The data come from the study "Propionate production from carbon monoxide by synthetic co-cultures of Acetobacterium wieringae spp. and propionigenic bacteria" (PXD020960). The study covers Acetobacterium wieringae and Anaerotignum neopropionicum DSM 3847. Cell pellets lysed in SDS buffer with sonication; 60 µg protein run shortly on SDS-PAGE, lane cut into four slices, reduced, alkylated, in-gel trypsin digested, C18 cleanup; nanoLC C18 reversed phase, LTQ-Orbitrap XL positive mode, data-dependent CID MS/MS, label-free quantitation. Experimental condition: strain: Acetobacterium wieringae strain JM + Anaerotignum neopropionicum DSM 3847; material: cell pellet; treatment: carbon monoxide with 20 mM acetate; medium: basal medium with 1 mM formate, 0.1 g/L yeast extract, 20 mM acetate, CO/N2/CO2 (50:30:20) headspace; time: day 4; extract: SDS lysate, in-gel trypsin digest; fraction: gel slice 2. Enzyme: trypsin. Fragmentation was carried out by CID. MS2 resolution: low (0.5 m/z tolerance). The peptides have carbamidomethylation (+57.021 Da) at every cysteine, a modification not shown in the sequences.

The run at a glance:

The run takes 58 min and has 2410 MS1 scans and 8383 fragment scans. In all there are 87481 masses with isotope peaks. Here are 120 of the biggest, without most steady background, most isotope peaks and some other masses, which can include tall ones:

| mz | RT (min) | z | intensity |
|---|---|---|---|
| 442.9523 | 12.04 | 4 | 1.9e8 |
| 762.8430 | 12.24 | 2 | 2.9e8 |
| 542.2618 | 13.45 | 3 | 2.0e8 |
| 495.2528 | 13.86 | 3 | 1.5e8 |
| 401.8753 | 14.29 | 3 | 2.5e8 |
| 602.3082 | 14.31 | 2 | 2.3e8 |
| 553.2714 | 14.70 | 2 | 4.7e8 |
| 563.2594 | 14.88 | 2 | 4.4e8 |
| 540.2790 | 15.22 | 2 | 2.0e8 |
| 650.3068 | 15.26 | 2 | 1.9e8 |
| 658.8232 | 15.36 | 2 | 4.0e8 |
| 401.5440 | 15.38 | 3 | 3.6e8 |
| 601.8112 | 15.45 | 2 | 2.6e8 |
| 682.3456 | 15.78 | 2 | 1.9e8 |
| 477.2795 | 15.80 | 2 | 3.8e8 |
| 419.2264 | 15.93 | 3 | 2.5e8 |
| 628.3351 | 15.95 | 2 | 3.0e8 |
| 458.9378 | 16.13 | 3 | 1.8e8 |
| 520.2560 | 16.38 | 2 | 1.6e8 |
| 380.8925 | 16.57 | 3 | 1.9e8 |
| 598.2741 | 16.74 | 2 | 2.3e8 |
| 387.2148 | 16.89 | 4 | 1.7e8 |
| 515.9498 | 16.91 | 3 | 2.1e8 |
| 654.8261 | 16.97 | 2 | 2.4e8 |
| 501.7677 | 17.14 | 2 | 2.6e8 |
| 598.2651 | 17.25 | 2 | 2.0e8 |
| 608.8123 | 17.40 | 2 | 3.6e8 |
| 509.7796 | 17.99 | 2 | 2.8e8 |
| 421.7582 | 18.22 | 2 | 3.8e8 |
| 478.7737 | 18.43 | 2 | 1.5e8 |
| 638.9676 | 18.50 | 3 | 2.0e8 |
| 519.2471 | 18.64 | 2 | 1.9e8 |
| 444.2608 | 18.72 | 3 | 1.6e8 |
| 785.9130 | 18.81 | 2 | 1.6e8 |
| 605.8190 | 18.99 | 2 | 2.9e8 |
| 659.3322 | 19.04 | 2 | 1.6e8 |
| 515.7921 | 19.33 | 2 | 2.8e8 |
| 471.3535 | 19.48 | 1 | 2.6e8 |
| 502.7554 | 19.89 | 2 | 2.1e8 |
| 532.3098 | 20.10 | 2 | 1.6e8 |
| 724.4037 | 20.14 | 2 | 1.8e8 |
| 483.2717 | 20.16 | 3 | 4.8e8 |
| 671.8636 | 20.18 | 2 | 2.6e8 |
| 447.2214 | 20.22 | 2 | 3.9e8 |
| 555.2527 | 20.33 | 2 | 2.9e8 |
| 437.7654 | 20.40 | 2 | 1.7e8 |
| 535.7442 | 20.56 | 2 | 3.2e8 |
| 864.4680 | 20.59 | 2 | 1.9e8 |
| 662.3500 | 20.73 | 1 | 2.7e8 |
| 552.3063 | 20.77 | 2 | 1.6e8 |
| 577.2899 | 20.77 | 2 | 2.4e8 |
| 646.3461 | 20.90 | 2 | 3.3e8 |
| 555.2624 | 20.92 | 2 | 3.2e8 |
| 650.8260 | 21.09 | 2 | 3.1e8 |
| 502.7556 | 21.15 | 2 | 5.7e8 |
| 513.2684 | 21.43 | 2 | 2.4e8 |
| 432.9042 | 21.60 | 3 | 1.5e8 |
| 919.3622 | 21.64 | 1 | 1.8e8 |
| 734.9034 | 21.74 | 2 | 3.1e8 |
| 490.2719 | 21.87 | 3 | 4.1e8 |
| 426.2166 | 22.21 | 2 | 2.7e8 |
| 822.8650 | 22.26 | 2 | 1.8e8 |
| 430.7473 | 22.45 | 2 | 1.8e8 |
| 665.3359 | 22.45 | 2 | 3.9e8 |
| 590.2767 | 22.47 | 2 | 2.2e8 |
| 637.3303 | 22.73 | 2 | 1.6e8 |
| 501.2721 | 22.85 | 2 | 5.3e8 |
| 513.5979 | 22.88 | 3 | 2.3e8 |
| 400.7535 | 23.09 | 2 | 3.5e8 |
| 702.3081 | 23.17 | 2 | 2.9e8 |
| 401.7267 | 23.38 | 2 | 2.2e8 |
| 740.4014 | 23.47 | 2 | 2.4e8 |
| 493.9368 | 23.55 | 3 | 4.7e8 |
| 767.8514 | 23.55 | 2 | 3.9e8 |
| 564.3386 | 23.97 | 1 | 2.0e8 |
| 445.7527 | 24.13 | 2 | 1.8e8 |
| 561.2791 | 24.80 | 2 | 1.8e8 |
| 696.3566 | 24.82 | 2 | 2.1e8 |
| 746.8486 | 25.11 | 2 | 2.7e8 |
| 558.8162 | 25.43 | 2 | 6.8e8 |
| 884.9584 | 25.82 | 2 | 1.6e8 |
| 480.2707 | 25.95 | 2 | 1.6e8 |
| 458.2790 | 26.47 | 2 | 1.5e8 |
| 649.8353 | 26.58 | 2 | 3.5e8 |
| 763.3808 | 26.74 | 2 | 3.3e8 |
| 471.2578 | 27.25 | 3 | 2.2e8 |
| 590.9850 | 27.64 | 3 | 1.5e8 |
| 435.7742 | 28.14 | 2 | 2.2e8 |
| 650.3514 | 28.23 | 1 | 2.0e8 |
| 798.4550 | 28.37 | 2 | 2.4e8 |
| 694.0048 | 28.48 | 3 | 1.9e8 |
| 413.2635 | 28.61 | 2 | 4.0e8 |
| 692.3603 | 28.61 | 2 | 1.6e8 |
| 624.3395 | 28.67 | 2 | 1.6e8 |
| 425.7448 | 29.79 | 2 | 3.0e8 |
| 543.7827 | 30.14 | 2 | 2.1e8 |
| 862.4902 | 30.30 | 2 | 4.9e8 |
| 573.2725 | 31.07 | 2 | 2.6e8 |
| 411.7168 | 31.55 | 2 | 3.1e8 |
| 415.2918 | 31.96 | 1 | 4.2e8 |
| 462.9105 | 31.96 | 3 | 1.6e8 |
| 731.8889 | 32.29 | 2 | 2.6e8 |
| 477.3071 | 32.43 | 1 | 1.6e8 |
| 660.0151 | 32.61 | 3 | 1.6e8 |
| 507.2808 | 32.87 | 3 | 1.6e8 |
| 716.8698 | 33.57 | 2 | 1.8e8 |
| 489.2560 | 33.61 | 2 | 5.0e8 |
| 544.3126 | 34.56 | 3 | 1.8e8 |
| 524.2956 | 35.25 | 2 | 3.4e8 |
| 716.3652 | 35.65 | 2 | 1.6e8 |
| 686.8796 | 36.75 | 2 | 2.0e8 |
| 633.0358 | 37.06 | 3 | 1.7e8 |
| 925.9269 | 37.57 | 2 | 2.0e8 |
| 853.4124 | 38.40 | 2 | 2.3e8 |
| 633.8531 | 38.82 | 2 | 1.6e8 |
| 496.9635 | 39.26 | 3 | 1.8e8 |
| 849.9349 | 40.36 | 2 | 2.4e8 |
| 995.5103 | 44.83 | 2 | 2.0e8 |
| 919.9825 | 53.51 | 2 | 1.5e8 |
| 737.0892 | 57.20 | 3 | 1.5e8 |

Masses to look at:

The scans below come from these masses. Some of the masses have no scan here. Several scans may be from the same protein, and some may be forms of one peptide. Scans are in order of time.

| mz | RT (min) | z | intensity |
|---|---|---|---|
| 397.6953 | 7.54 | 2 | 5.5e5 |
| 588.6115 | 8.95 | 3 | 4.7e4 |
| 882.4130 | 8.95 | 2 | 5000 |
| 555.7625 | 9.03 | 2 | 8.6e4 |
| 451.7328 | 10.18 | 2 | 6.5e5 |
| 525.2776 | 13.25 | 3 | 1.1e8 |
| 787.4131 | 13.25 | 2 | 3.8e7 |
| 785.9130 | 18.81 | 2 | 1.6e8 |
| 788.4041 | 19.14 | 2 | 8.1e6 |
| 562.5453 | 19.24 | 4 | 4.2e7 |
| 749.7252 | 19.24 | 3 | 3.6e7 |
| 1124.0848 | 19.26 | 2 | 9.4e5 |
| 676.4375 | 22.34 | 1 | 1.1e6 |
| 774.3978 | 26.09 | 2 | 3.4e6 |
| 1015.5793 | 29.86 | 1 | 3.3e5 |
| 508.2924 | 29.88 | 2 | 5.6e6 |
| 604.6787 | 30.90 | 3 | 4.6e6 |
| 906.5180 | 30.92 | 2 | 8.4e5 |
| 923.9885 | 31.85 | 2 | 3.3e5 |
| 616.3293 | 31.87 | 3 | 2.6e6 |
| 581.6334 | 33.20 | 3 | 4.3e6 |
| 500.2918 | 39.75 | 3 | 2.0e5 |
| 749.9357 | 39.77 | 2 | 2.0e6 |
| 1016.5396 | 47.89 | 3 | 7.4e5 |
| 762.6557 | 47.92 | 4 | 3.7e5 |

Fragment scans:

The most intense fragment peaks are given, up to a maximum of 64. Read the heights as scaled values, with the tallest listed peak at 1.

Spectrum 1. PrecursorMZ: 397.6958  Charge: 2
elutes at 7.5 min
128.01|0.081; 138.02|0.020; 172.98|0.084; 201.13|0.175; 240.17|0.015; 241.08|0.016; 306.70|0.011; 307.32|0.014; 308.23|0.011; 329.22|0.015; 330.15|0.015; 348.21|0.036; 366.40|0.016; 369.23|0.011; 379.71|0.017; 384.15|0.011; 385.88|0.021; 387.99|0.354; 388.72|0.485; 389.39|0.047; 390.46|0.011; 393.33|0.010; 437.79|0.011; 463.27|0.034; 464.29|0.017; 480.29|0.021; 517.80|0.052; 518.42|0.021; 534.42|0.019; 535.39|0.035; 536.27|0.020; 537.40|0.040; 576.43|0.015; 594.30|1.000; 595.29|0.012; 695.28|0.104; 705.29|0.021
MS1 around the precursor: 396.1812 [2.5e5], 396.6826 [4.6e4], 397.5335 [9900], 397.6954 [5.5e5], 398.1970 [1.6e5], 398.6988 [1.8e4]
Top hit: unassigned

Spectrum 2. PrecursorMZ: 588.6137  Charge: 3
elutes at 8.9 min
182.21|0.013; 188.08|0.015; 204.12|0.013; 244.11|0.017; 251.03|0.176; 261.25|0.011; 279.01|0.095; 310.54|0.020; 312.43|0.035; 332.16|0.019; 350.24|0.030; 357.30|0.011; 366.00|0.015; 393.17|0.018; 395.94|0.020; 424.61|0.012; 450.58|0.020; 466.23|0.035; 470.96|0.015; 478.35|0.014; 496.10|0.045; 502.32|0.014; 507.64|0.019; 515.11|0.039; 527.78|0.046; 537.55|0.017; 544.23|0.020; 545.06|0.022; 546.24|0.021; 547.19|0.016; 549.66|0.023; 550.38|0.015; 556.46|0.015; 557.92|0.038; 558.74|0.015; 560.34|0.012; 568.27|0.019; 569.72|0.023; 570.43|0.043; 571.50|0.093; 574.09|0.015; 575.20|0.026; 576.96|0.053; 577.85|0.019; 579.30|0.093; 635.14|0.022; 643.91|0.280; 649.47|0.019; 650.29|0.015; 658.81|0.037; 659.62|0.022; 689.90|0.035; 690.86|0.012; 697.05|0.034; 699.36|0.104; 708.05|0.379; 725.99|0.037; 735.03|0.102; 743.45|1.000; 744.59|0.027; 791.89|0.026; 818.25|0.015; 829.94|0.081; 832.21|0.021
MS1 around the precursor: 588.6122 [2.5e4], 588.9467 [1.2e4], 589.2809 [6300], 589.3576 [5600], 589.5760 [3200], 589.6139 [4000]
Top hit: DYAQNGSEAQAGKPAEK
Probability correct: 0.90
Peaks accounted for: 251.03 is a2, 279.01 is b2, 350.24 is b3, 575.20 is b5-NH3, 643.91 is y13++, 708.05 is y14++, 743.45 is y15++

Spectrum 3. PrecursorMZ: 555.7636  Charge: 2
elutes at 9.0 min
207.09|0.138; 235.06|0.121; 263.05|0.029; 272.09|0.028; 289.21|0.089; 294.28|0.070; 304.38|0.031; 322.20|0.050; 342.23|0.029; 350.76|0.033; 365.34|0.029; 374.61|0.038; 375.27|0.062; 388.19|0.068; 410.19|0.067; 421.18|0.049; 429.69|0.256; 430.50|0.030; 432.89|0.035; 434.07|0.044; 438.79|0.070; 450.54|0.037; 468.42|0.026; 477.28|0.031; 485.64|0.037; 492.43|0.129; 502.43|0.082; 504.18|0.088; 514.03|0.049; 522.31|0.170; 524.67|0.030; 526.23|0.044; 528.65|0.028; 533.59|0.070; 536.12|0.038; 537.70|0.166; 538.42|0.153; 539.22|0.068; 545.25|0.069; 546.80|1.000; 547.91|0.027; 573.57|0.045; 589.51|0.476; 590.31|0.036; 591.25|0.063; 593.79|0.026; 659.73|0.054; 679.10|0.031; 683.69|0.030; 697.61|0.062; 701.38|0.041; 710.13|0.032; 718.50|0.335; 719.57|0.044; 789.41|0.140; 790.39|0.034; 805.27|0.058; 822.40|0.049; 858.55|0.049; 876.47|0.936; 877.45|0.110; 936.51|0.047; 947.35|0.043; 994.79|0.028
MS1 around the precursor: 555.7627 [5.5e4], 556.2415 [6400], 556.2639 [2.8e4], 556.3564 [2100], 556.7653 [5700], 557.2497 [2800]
Top hit: YASAESNVNR
Probability correct: 0.99
Peaks accounted for: 207.09 is a2, 235.06 is b2, 289.21 is y2, 294.28 is a3, 322.20 is b3, 365.34 is a4, 375.27 is b4-H2O, 388.19 is y3, 429.69 is y8-H2O++, 502.43 is y4, 504.18 is b5-H2O, 522.31 is b5, 546.80 is prec-H2O++, 589.51 is y5, 591.25 is b6-H2O, 701.38 is y6-NH3, 718.50 is y6, 719.57 is y6 M+1, 789.41 is y7, 790.39 is y7 M+1, 822.40 is b8, 858.55 is y8-H2O, 876.47 is y8, 877.45 is y8 M+1, 936.51 is b9, 947.35 is y9

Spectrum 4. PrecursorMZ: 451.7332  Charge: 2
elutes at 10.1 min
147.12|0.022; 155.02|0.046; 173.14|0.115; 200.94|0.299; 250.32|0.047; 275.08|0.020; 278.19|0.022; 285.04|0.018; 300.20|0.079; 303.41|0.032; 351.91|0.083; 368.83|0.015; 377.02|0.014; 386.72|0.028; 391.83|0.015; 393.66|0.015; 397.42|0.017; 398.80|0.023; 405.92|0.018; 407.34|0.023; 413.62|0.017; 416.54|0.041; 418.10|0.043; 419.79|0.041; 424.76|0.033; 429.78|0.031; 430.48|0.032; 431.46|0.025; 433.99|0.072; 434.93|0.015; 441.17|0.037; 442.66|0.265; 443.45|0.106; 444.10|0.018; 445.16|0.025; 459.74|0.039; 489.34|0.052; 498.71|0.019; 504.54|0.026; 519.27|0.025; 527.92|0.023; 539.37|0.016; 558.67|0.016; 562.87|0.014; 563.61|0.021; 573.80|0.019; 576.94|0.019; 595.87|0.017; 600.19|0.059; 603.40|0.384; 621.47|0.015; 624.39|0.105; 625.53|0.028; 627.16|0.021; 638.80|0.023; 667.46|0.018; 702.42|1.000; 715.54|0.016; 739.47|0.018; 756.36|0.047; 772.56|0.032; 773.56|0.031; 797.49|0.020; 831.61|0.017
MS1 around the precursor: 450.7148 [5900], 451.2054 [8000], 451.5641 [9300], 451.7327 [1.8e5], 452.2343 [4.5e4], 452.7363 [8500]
Top hit: AEVNADGVK
Probability correct: 0.99
Peaks accounted for: 147.12 is y1, 173.14 is a2, 200.94 is b2 or y4-H2O++, 300.20 is b3, 303.41 is y3, 351.91 is y7++, 442.66 is prec-H2O++, 489.34 is y5, 600.19 is b6, 603.40 is y6, 702.42 is y7, 756.36 is b8

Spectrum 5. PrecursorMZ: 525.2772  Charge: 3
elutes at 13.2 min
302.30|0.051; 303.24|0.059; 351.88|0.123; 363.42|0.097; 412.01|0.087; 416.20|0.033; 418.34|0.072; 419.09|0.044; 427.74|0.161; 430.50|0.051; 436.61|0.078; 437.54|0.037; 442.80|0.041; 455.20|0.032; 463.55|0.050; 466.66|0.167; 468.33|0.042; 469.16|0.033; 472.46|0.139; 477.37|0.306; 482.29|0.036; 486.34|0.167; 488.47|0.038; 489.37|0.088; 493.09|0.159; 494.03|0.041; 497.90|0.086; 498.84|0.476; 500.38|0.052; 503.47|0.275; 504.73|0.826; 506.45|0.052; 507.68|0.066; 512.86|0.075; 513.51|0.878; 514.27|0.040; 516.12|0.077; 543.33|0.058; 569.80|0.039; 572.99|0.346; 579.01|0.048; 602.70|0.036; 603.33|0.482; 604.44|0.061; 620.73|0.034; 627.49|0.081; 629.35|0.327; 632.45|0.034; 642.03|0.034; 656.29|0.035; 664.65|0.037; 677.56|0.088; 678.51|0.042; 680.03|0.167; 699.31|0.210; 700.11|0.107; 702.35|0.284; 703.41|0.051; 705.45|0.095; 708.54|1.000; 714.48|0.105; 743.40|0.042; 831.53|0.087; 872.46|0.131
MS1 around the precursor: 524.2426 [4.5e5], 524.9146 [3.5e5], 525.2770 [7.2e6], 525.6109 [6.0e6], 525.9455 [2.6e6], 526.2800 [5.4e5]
Relative to scan 4, the neutral mass is about 671.36 Da heavier. Recurring here: that scan's y3, y5, y6, y7 and y7++.
Top hit: GTGTINKAEVNADGVK
Probability correct: 0.99
Peaks accounted for: 303.24 is y3, 351.88 is y7++, 363.42 is b8-H2O++, 416.20 is y8++, 418.34 is y4, 427.74 is b9-H2O++, 477.37 is b10-H2O++, 486.34 is b10++, 489.37 is y5, 543.33 is b11++, 572.99 is y11++, 579.01 is b12++, 603.33 is y6, 604.44 is y6 M+1, 627.49 is b13-H2O++, 629.35 is y12++, 680.03 is y13++, 702.35 is y7, 703.41 is y7 M+1, 705.45 is b15-H2O++, 708.54 is y14++, 714.48 is b15++, 743.40 is b8, 831.53 is y8, 872.46 is b9

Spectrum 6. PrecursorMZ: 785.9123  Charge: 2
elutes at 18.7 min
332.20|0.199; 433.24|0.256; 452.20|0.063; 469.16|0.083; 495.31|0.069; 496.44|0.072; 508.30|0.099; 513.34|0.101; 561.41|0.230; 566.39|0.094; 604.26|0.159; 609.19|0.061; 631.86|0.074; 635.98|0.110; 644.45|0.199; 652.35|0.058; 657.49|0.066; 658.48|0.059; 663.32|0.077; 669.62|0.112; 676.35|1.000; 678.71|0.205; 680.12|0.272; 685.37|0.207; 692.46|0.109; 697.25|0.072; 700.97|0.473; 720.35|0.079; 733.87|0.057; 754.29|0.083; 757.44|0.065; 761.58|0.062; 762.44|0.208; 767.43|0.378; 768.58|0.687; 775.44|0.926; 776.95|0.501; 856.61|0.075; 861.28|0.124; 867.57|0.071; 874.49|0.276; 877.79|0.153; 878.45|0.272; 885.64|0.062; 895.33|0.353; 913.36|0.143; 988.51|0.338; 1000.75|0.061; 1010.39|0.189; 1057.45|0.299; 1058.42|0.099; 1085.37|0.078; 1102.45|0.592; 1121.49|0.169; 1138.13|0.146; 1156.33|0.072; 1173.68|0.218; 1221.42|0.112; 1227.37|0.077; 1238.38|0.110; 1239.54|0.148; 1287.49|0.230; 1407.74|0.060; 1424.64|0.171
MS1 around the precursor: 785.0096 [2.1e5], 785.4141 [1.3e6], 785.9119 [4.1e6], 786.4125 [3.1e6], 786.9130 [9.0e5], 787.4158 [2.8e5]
Top hit: YSFDLKIPPEPHK
Probability correct: 0.30
Peaks accounted for: 495.31 is b4-H2O, 513.34 is b4, 609.19 is b5-NH3, 644.45 is b11++, 754.29 is b6, 776.95 is prec-H2O++, 867.57 is b7, 1173.68 is y10, 1287.49 is b11, 1424.64 is b12

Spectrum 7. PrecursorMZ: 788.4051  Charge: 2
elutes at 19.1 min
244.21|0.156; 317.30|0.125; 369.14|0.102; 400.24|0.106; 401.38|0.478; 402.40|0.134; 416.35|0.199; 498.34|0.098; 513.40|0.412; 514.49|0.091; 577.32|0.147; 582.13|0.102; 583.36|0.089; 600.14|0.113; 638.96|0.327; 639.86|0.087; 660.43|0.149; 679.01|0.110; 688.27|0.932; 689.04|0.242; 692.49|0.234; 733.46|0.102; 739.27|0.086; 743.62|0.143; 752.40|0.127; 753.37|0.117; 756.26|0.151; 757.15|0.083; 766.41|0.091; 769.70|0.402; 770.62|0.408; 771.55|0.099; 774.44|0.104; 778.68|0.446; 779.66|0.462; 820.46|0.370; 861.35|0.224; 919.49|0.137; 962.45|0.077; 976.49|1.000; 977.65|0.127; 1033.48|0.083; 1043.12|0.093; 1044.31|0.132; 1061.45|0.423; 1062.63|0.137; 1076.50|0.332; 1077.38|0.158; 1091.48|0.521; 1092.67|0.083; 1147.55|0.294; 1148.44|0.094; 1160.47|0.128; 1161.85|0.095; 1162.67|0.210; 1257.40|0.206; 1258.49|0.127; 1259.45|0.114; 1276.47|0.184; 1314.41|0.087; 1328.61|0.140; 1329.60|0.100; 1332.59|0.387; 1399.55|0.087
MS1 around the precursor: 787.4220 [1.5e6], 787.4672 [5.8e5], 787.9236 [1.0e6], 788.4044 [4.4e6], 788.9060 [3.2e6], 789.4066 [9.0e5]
Against scan 4, this peptide measures about 673.34 Da heavier. Shared peaks include scan 4's b6 and b8. Shifted by that mass, divided by the ion's charge: that scan's y1 to 820.46 (y7 here), y3 to 976.49 (y9 here), y5 to 1162.67 (y11 here), y6 to 1276.47 (y12 here), y7++ to 688.27 (y13++ here).
Top hit: AEVNADGVKFETAPK
Probability correct: 0.99
Peaks accounted for: 244.21 is y2, 416.35 is y4, 582.13 is b6-H2O or y11++, 600.14 is b6, 638.96 is y12++, 688.27 is y13++, 692.49 is y6, 739.27 is b8-NH3, 756.26 is b8, 757.15 is b8 M+1, 779.66 is prec-H2O++, 820.46 is y7, 919.49 is y8, 976.49 is y9, 977.65 is y9 M+1, 1091.48 is y10, 1092.67 is y10 M+1, 1160.47 is b11, 1162.67 is y11, 1276.47 is y12, 1332.59 is b13

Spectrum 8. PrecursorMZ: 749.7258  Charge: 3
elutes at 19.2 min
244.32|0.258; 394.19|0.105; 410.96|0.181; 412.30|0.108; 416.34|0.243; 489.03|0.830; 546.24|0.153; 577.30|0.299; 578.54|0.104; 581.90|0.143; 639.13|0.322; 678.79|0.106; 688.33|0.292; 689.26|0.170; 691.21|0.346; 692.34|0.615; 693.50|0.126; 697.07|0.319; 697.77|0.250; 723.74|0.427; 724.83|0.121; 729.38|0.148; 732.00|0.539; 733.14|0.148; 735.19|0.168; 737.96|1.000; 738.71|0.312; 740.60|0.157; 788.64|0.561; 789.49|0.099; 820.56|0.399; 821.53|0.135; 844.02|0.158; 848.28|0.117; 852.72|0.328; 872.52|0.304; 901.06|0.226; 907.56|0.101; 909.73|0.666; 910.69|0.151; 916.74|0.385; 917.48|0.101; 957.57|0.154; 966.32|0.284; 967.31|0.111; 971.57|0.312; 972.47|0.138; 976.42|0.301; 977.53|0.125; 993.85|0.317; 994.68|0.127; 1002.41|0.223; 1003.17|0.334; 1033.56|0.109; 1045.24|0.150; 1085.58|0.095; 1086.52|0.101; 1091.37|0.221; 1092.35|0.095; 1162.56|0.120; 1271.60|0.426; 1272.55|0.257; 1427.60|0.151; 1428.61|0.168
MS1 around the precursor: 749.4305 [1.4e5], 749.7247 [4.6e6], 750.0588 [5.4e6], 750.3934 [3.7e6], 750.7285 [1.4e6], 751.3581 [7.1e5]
Against scan 7, the neutral mass is about 671.36 Da heavier. Recurring here: that scan's y2, y4, y6, y7, y9, y11, y12++ and y13++. Moved by the same mass: that scan's b6 to 1271.60 (b13 here), b8 to 1427.60 (b15 here).
Top hit: GTGTINKAEVNADGVKFETAPK
Probability correct: 0.99
Peaks accounted for: 244.32 is y2, 410.96 is y7++, 412.30 is b5-H2O, 416.34 is y4, 489.03 is y9++, 581.90 is y11++, 639.13 is y12++, 688.33 is y13++, 692.34 is y6, 693.50 is y6 M+1, 697.07 is y20+++, 788.64 is y15++, 820.56 is y7, 821.53 is y7 M+1, 852.72 is y16++, 872.52 is b9, 907.56 is b18-H2O++, 909.73 is y17++, 916.74 is b18++, 966.32 is y18++, 971.57 is b10, 972.47 is b10 M+1, 976.42 is y9, 977.53 is y9 M+1, 1002.41 is b20++, 1045.24 is y20++, 1085.58 is b11, 1162.56 is y11, 1271.60 is b13, 1272.55 is b13 M+1, 1427.60 is b15, 1428.61 is b15 M+1

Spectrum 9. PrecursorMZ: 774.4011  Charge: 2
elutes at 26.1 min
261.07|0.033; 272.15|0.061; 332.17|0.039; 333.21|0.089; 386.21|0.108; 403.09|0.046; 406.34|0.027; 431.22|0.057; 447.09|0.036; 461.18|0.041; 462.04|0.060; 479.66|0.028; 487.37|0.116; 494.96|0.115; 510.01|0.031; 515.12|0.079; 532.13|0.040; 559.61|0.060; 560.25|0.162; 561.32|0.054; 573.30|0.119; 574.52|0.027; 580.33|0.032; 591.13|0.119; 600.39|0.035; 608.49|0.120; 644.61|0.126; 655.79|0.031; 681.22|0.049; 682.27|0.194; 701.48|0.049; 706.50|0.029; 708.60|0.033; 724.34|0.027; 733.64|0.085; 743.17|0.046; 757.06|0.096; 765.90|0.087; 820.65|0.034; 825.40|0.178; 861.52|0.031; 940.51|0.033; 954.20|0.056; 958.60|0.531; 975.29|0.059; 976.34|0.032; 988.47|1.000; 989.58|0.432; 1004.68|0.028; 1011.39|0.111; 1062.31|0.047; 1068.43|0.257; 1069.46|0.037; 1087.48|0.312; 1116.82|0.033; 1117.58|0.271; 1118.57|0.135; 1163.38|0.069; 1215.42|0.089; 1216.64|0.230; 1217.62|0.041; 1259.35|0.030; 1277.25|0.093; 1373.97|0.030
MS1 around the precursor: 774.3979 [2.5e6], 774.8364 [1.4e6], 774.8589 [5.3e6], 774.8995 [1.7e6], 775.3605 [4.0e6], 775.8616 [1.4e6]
Top hit: FIAVEPASCPSLTR
Probability correct: 0.99
Peaks accounted for: 261.07 is b2, 332.17 is b3, 431.22 is b4, 494.96 is y9++, 560.25 is b5, 561.32 is b5 M+1, 573.30 is y5, 644.61 is y12++, 988.47 is y9, 989.58 is y9 M+1, 1117.58 is y10, 1118.57 is y10 M+1, 1216.64 is y11, 1217.62 is y11 M+1

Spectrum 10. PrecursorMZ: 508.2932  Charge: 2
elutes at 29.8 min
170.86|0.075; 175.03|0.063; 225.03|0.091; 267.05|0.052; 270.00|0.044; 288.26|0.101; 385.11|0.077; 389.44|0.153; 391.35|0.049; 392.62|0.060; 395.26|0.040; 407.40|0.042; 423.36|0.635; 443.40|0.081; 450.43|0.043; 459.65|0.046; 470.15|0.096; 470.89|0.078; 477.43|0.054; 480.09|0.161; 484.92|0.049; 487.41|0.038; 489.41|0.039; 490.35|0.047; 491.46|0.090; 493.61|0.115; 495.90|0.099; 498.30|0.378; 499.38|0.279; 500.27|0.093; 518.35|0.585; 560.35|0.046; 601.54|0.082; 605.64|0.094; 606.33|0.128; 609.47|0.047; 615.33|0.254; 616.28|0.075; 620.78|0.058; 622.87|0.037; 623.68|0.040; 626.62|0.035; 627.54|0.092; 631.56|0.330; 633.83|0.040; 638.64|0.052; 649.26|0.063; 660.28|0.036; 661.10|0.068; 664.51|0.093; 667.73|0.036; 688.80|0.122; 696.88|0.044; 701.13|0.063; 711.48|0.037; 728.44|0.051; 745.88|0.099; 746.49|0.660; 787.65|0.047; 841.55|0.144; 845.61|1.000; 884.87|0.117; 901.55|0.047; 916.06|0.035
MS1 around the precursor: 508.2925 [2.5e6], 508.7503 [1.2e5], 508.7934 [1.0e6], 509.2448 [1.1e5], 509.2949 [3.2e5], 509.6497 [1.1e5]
Top hit: GIVDIETLR
Probability correct: 0.99
Peaks accounted for: 288.26 is y2, 389.44 is y3, 423.36 is y7++, 480.09 is y8++, 498.30 is b5, 518.35 is y4, 609.47 is b6-H2O, 627.54 is b6, 631.56 is y5, 746.49 is y6, 841.55 is b8, 845.61 is y7

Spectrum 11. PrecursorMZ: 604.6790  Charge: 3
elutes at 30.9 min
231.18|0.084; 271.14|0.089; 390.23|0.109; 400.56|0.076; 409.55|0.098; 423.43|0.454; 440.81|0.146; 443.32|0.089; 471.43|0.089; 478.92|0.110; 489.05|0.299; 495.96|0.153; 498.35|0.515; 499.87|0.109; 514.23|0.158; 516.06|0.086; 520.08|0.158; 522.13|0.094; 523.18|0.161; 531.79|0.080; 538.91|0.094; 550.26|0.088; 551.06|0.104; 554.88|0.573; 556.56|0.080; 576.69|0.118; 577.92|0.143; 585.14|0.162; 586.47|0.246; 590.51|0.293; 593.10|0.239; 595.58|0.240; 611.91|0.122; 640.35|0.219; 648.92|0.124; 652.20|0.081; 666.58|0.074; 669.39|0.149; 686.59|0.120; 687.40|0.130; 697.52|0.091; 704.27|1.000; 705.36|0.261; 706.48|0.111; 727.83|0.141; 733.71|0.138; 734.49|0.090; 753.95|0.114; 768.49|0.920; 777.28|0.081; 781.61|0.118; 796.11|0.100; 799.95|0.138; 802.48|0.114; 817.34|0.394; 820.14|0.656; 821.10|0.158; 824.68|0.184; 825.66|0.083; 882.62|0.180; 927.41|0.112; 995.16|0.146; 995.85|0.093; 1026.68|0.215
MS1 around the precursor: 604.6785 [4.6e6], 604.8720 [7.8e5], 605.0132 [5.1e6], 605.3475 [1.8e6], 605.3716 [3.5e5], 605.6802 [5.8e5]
Top hit: TELKLPVTIINGQNSGK
Probability correct: 0.99
Peaks accounted for: 231.18 is b2, 409.55 is y8++, 498.35 is b9++, 554.88 is b10++, 611.91 is b11++, 640.35 is b12++, 704.27 is y7, 705.36 is y7 M+1, 781.61 is b7, 817.34 is y8, 882.62 is b8

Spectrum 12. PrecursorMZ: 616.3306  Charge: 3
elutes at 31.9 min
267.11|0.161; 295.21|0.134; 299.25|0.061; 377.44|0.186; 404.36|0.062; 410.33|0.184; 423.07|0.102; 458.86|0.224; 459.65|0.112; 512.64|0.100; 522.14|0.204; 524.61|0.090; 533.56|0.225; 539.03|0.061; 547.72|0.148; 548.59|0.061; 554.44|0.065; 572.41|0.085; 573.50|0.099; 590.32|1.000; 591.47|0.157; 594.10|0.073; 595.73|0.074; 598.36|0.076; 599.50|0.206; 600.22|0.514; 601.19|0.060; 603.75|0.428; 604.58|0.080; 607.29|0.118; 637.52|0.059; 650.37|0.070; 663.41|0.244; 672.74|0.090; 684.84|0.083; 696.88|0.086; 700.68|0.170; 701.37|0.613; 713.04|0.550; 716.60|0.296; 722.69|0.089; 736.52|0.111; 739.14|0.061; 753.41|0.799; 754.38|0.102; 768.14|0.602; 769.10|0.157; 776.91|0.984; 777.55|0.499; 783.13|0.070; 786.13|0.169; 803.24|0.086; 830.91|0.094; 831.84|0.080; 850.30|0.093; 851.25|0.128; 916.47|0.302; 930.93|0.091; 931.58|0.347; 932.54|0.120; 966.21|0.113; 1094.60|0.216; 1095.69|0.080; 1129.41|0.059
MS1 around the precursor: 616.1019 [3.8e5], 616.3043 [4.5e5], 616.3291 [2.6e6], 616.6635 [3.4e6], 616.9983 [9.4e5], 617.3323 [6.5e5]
Top hit: FFQVKPAIYYGEGSLK
Probability correct: 0.99
Peaks accounted for: 267.11 is a2 or y5++, 295.21 is b2, 377.44 is y7++, 404.36 is y4, 458.86 is y8++, 539.03 is b9-H2O++, 547.72 is b9++, 590.32 is y6, 591.47 is y6 M+1, 599.50 is y11++, 650.37 is b5, 663.41 is y12++, 713.04 is y13++, 722.69 is b12++, 753.41 is y7, 754.38 is y7 M+1, 776.91 is y14++, 851.25 is b15++, 916.47 is y8, 931.58 is b8, 932.54 is b8 M+1, 1094.60 is b9, 1095.69 is b9 M+1

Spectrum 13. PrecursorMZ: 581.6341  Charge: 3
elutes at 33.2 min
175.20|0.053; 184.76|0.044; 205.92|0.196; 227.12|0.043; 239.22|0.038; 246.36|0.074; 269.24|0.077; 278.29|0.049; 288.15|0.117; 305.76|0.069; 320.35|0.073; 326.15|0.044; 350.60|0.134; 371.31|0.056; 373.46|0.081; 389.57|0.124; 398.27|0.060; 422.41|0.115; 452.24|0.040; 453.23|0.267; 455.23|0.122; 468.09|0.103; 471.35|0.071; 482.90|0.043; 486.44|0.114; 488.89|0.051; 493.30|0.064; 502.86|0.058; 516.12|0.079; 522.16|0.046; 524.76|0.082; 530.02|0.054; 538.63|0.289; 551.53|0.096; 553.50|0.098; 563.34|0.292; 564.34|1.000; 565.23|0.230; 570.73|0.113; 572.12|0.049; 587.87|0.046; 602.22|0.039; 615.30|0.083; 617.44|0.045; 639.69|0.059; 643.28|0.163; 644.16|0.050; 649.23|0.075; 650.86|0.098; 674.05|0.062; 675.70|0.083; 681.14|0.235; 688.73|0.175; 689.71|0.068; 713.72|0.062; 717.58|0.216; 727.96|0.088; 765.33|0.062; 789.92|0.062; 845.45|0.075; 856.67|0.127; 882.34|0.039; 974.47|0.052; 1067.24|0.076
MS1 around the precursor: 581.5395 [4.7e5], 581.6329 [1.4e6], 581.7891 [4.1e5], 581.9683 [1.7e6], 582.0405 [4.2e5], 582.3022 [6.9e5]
Top hit: unknown

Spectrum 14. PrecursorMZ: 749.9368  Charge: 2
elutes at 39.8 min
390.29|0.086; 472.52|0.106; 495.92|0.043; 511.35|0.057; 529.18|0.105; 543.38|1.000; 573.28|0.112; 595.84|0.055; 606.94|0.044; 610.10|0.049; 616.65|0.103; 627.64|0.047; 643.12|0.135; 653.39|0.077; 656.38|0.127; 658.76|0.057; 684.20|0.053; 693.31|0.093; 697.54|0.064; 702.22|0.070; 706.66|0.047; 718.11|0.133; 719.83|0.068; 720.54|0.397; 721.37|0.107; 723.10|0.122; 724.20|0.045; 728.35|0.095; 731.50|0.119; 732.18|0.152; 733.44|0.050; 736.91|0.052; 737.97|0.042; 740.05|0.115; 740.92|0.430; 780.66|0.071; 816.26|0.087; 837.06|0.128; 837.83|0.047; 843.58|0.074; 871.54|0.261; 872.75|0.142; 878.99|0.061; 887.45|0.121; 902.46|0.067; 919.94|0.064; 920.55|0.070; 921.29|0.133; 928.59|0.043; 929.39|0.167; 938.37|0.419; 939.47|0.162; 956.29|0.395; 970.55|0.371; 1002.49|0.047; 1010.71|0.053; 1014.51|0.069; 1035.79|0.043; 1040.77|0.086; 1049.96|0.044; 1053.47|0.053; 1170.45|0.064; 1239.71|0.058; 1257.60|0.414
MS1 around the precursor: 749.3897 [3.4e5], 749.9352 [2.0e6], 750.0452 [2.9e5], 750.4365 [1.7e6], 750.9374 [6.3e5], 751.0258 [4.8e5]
Top hit: IQSSIVNTIPLWK
Probability correct: 0.99
Peaks accounted for: 511.35 is b5-H2O, 529.18 is b5, 543.38 is y4, 656.38 is y5, 693.31 is y12++, 740.92 is prec-H2O++, 843.58 is b8, 871.54 is y7, 928.59 is a9, 938.37 is b9-H2O, 956.29 is b9, 970.55 is y8, 1053.47 is b10, 1239.71 is y11-H2O, 1257.60 is y11

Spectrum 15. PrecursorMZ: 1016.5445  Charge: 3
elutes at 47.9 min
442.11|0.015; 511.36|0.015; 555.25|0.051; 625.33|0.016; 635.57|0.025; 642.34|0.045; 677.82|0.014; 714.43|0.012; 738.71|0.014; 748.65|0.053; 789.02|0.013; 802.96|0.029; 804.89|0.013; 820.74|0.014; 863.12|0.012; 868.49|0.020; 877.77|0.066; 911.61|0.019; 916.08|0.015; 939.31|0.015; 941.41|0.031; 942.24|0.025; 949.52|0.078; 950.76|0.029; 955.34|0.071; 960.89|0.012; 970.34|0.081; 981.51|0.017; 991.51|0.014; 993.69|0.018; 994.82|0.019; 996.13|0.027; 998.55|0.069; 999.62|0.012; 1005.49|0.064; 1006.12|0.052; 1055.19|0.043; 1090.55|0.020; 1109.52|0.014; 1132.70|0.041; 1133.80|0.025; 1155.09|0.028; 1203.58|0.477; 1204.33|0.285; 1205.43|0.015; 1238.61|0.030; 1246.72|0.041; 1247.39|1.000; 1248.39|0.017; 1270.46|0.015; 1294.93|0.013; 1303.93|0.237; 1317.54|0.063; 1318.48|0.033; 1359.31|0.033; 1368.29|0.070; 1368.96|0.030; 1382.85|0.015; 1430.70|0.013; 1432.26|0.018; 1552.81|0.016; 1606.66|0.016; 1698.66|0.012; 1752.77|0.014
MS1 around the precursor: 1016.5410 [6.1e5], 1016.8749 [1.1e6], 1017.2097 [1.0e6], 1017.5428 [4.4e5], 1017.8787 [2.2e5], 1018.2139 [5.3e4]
Top hit: LAQEISPEAVAGCLIIIHPVNISGFENR
Probability correct: 0.99
Peaks accounted for: 555.25 is b5, 635.57 is y11++, 642.34 is b6, 748.65 is y13++, 802.96 is y22+++, 868.49 is b8, 941.41 is y16++, 955.34 is y26+++, 970.34 is y17++, 1005.49 is y18++, 1055.19 is y19++, 1090.55 is y20++, 1132.70 is y10, 1133.80 is y10 M+1, 1155.09 is y21++, 1203.58 is y22++, 1247.39 is y23++, 1303.93 is y24++, 1359.31 is y25-H2O++, 1368.29 is y25++, 1552.81 is b15

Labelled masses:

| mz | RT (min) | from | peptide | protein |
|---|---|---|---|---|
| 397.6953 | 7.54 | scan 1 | unknown | - |
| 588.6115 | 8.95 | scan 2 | DYAQNGSEAQAGKPAEK | MFS transporter (A0A5D0WWM8) |
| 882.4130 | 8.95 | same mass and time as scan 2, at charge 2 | DYAQNGSEAQAGKPAEK | MFS transporter (A0A5D0WWM8) |
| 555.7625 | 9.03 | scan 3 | YASAESNVNR | Toxic anion resistance protein (A0ABY6HCK4) |
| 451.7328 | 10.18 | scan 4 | AEVNADGVK | Clostridial hydrophobic W (A0A5D0WVC5) |
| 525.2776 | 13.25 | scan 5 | GTGTINKAEVNADGVK | Clostridial hydrophobic W (A0A5D0WVC5) |
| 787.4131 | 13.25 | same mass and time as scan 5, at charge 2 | GTGTINKAEVNADGVK | Clostridial hydrophobic W (A0A5D0WVC5) |
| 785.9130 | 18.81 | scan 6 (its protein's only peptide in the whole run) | YSFDLKIPPEPHK (only a guess) | DNA primase (A0A1F2PKJ3), if the peptide is right (rests on one peptide) |
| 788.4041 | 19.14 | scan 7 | AEVNADGVKFETAPK | Clostridial hydrophobic W (A0A5D0WVC5) |
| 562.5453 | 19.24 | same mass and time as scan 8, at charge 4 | GTGTINKAEVNADGVKFETAPK | Clostridial hydrophobic W (A0A5D0WVC5) |
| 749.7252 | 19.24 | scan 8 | GTGTINKAEVNADGVKFETAPK | Clostridial hydrophobic W (A0A5D0WVC5) |
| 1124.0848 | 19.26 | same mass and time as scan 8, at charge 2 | GTGTINKAEVNADGVKFETAPK | Clostridial hydrophobic W (A0A5D0WVC5) |
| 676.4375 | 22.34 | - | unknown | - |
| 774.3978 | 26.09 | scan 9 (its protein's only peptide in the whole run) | FIAVEPASCPSLTR | Tryptophan synthase beta chain (A0A136WJ02) (rests on one peptide) |
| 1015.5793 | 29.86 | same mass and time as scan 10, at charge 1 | GIVDIETLR | Toxic anion resistance protein (A0ABY6HCK4) |
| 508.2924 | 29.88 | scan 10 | GIVDIETLR | Toxic anion resistance protein (A0ABY6HCK4) |
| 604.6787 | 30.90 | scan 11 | TELKLPVTIINGQNSGK | Succinylglutamate desuccinylase (A0A5D0WSM0) |
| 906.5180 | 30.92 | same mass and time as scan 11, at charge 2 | TELKLPVTIINGQNSGK | Succinylglutamate desuccinylase (A0A5D0WSM0) |
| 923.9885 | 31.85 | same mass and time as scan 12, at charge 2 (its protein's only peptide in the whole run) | FFQVKPAIYYGEGSLK | Iron-containing alcohol dehydrogenase (A0ABY6HD00) (rests on one peptide) |
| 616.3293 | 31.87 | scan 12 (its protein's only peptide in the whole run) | FFQVKPAIYYGEGSLK | Iron-containing alcohol dehydrogenase (A0ABY6HD00) (rests on one peptide) |
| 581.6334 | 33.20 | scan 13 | unknown | - |
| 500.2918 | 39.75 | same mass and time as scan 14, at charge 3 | IQSSIVNTIPLWK | Toxic anion resistance protein (A0ABY6HCK4) |
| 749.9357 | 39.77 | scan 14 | IQSSIVNTIPLWK | Toxic anion resistance protein (A0ABY6HCK4) |
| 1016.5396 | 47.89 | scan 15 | LAQEISPEAVAGCLIIIHPVNISGFENR | Succinylglutamate desuccinylase (A0A5D0WSM0) |
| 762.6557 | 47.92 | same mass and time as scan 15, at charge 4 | LAQEISPEAVAGCLIIIHPVNISGFENR | Succinylglutamate desuccinylase (A0A5D0WSM0) |

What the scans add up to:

- Scans 3, 10 and 14: 3 peptides of Toxic anion resistance protein (LNN31_12895, A0ABY6HCK4). These scans cover residues 140-149, 265-277 and 328-336 of its 383 residues.
- Scans 4, 5, 7 and 8: 4 peptides of Clostridial hydrophobic W (FXB42_00070, A0A5D0WVC5). These scans cover residues 366-387 of its 621 residues.
- Scans 11 and 15: 2 peptides of Succinylglutamate desuccinylase (FXB42_05065, A0A5D0WSM0). These scans cover residues 25-41 and 63-90 of its 322 residues.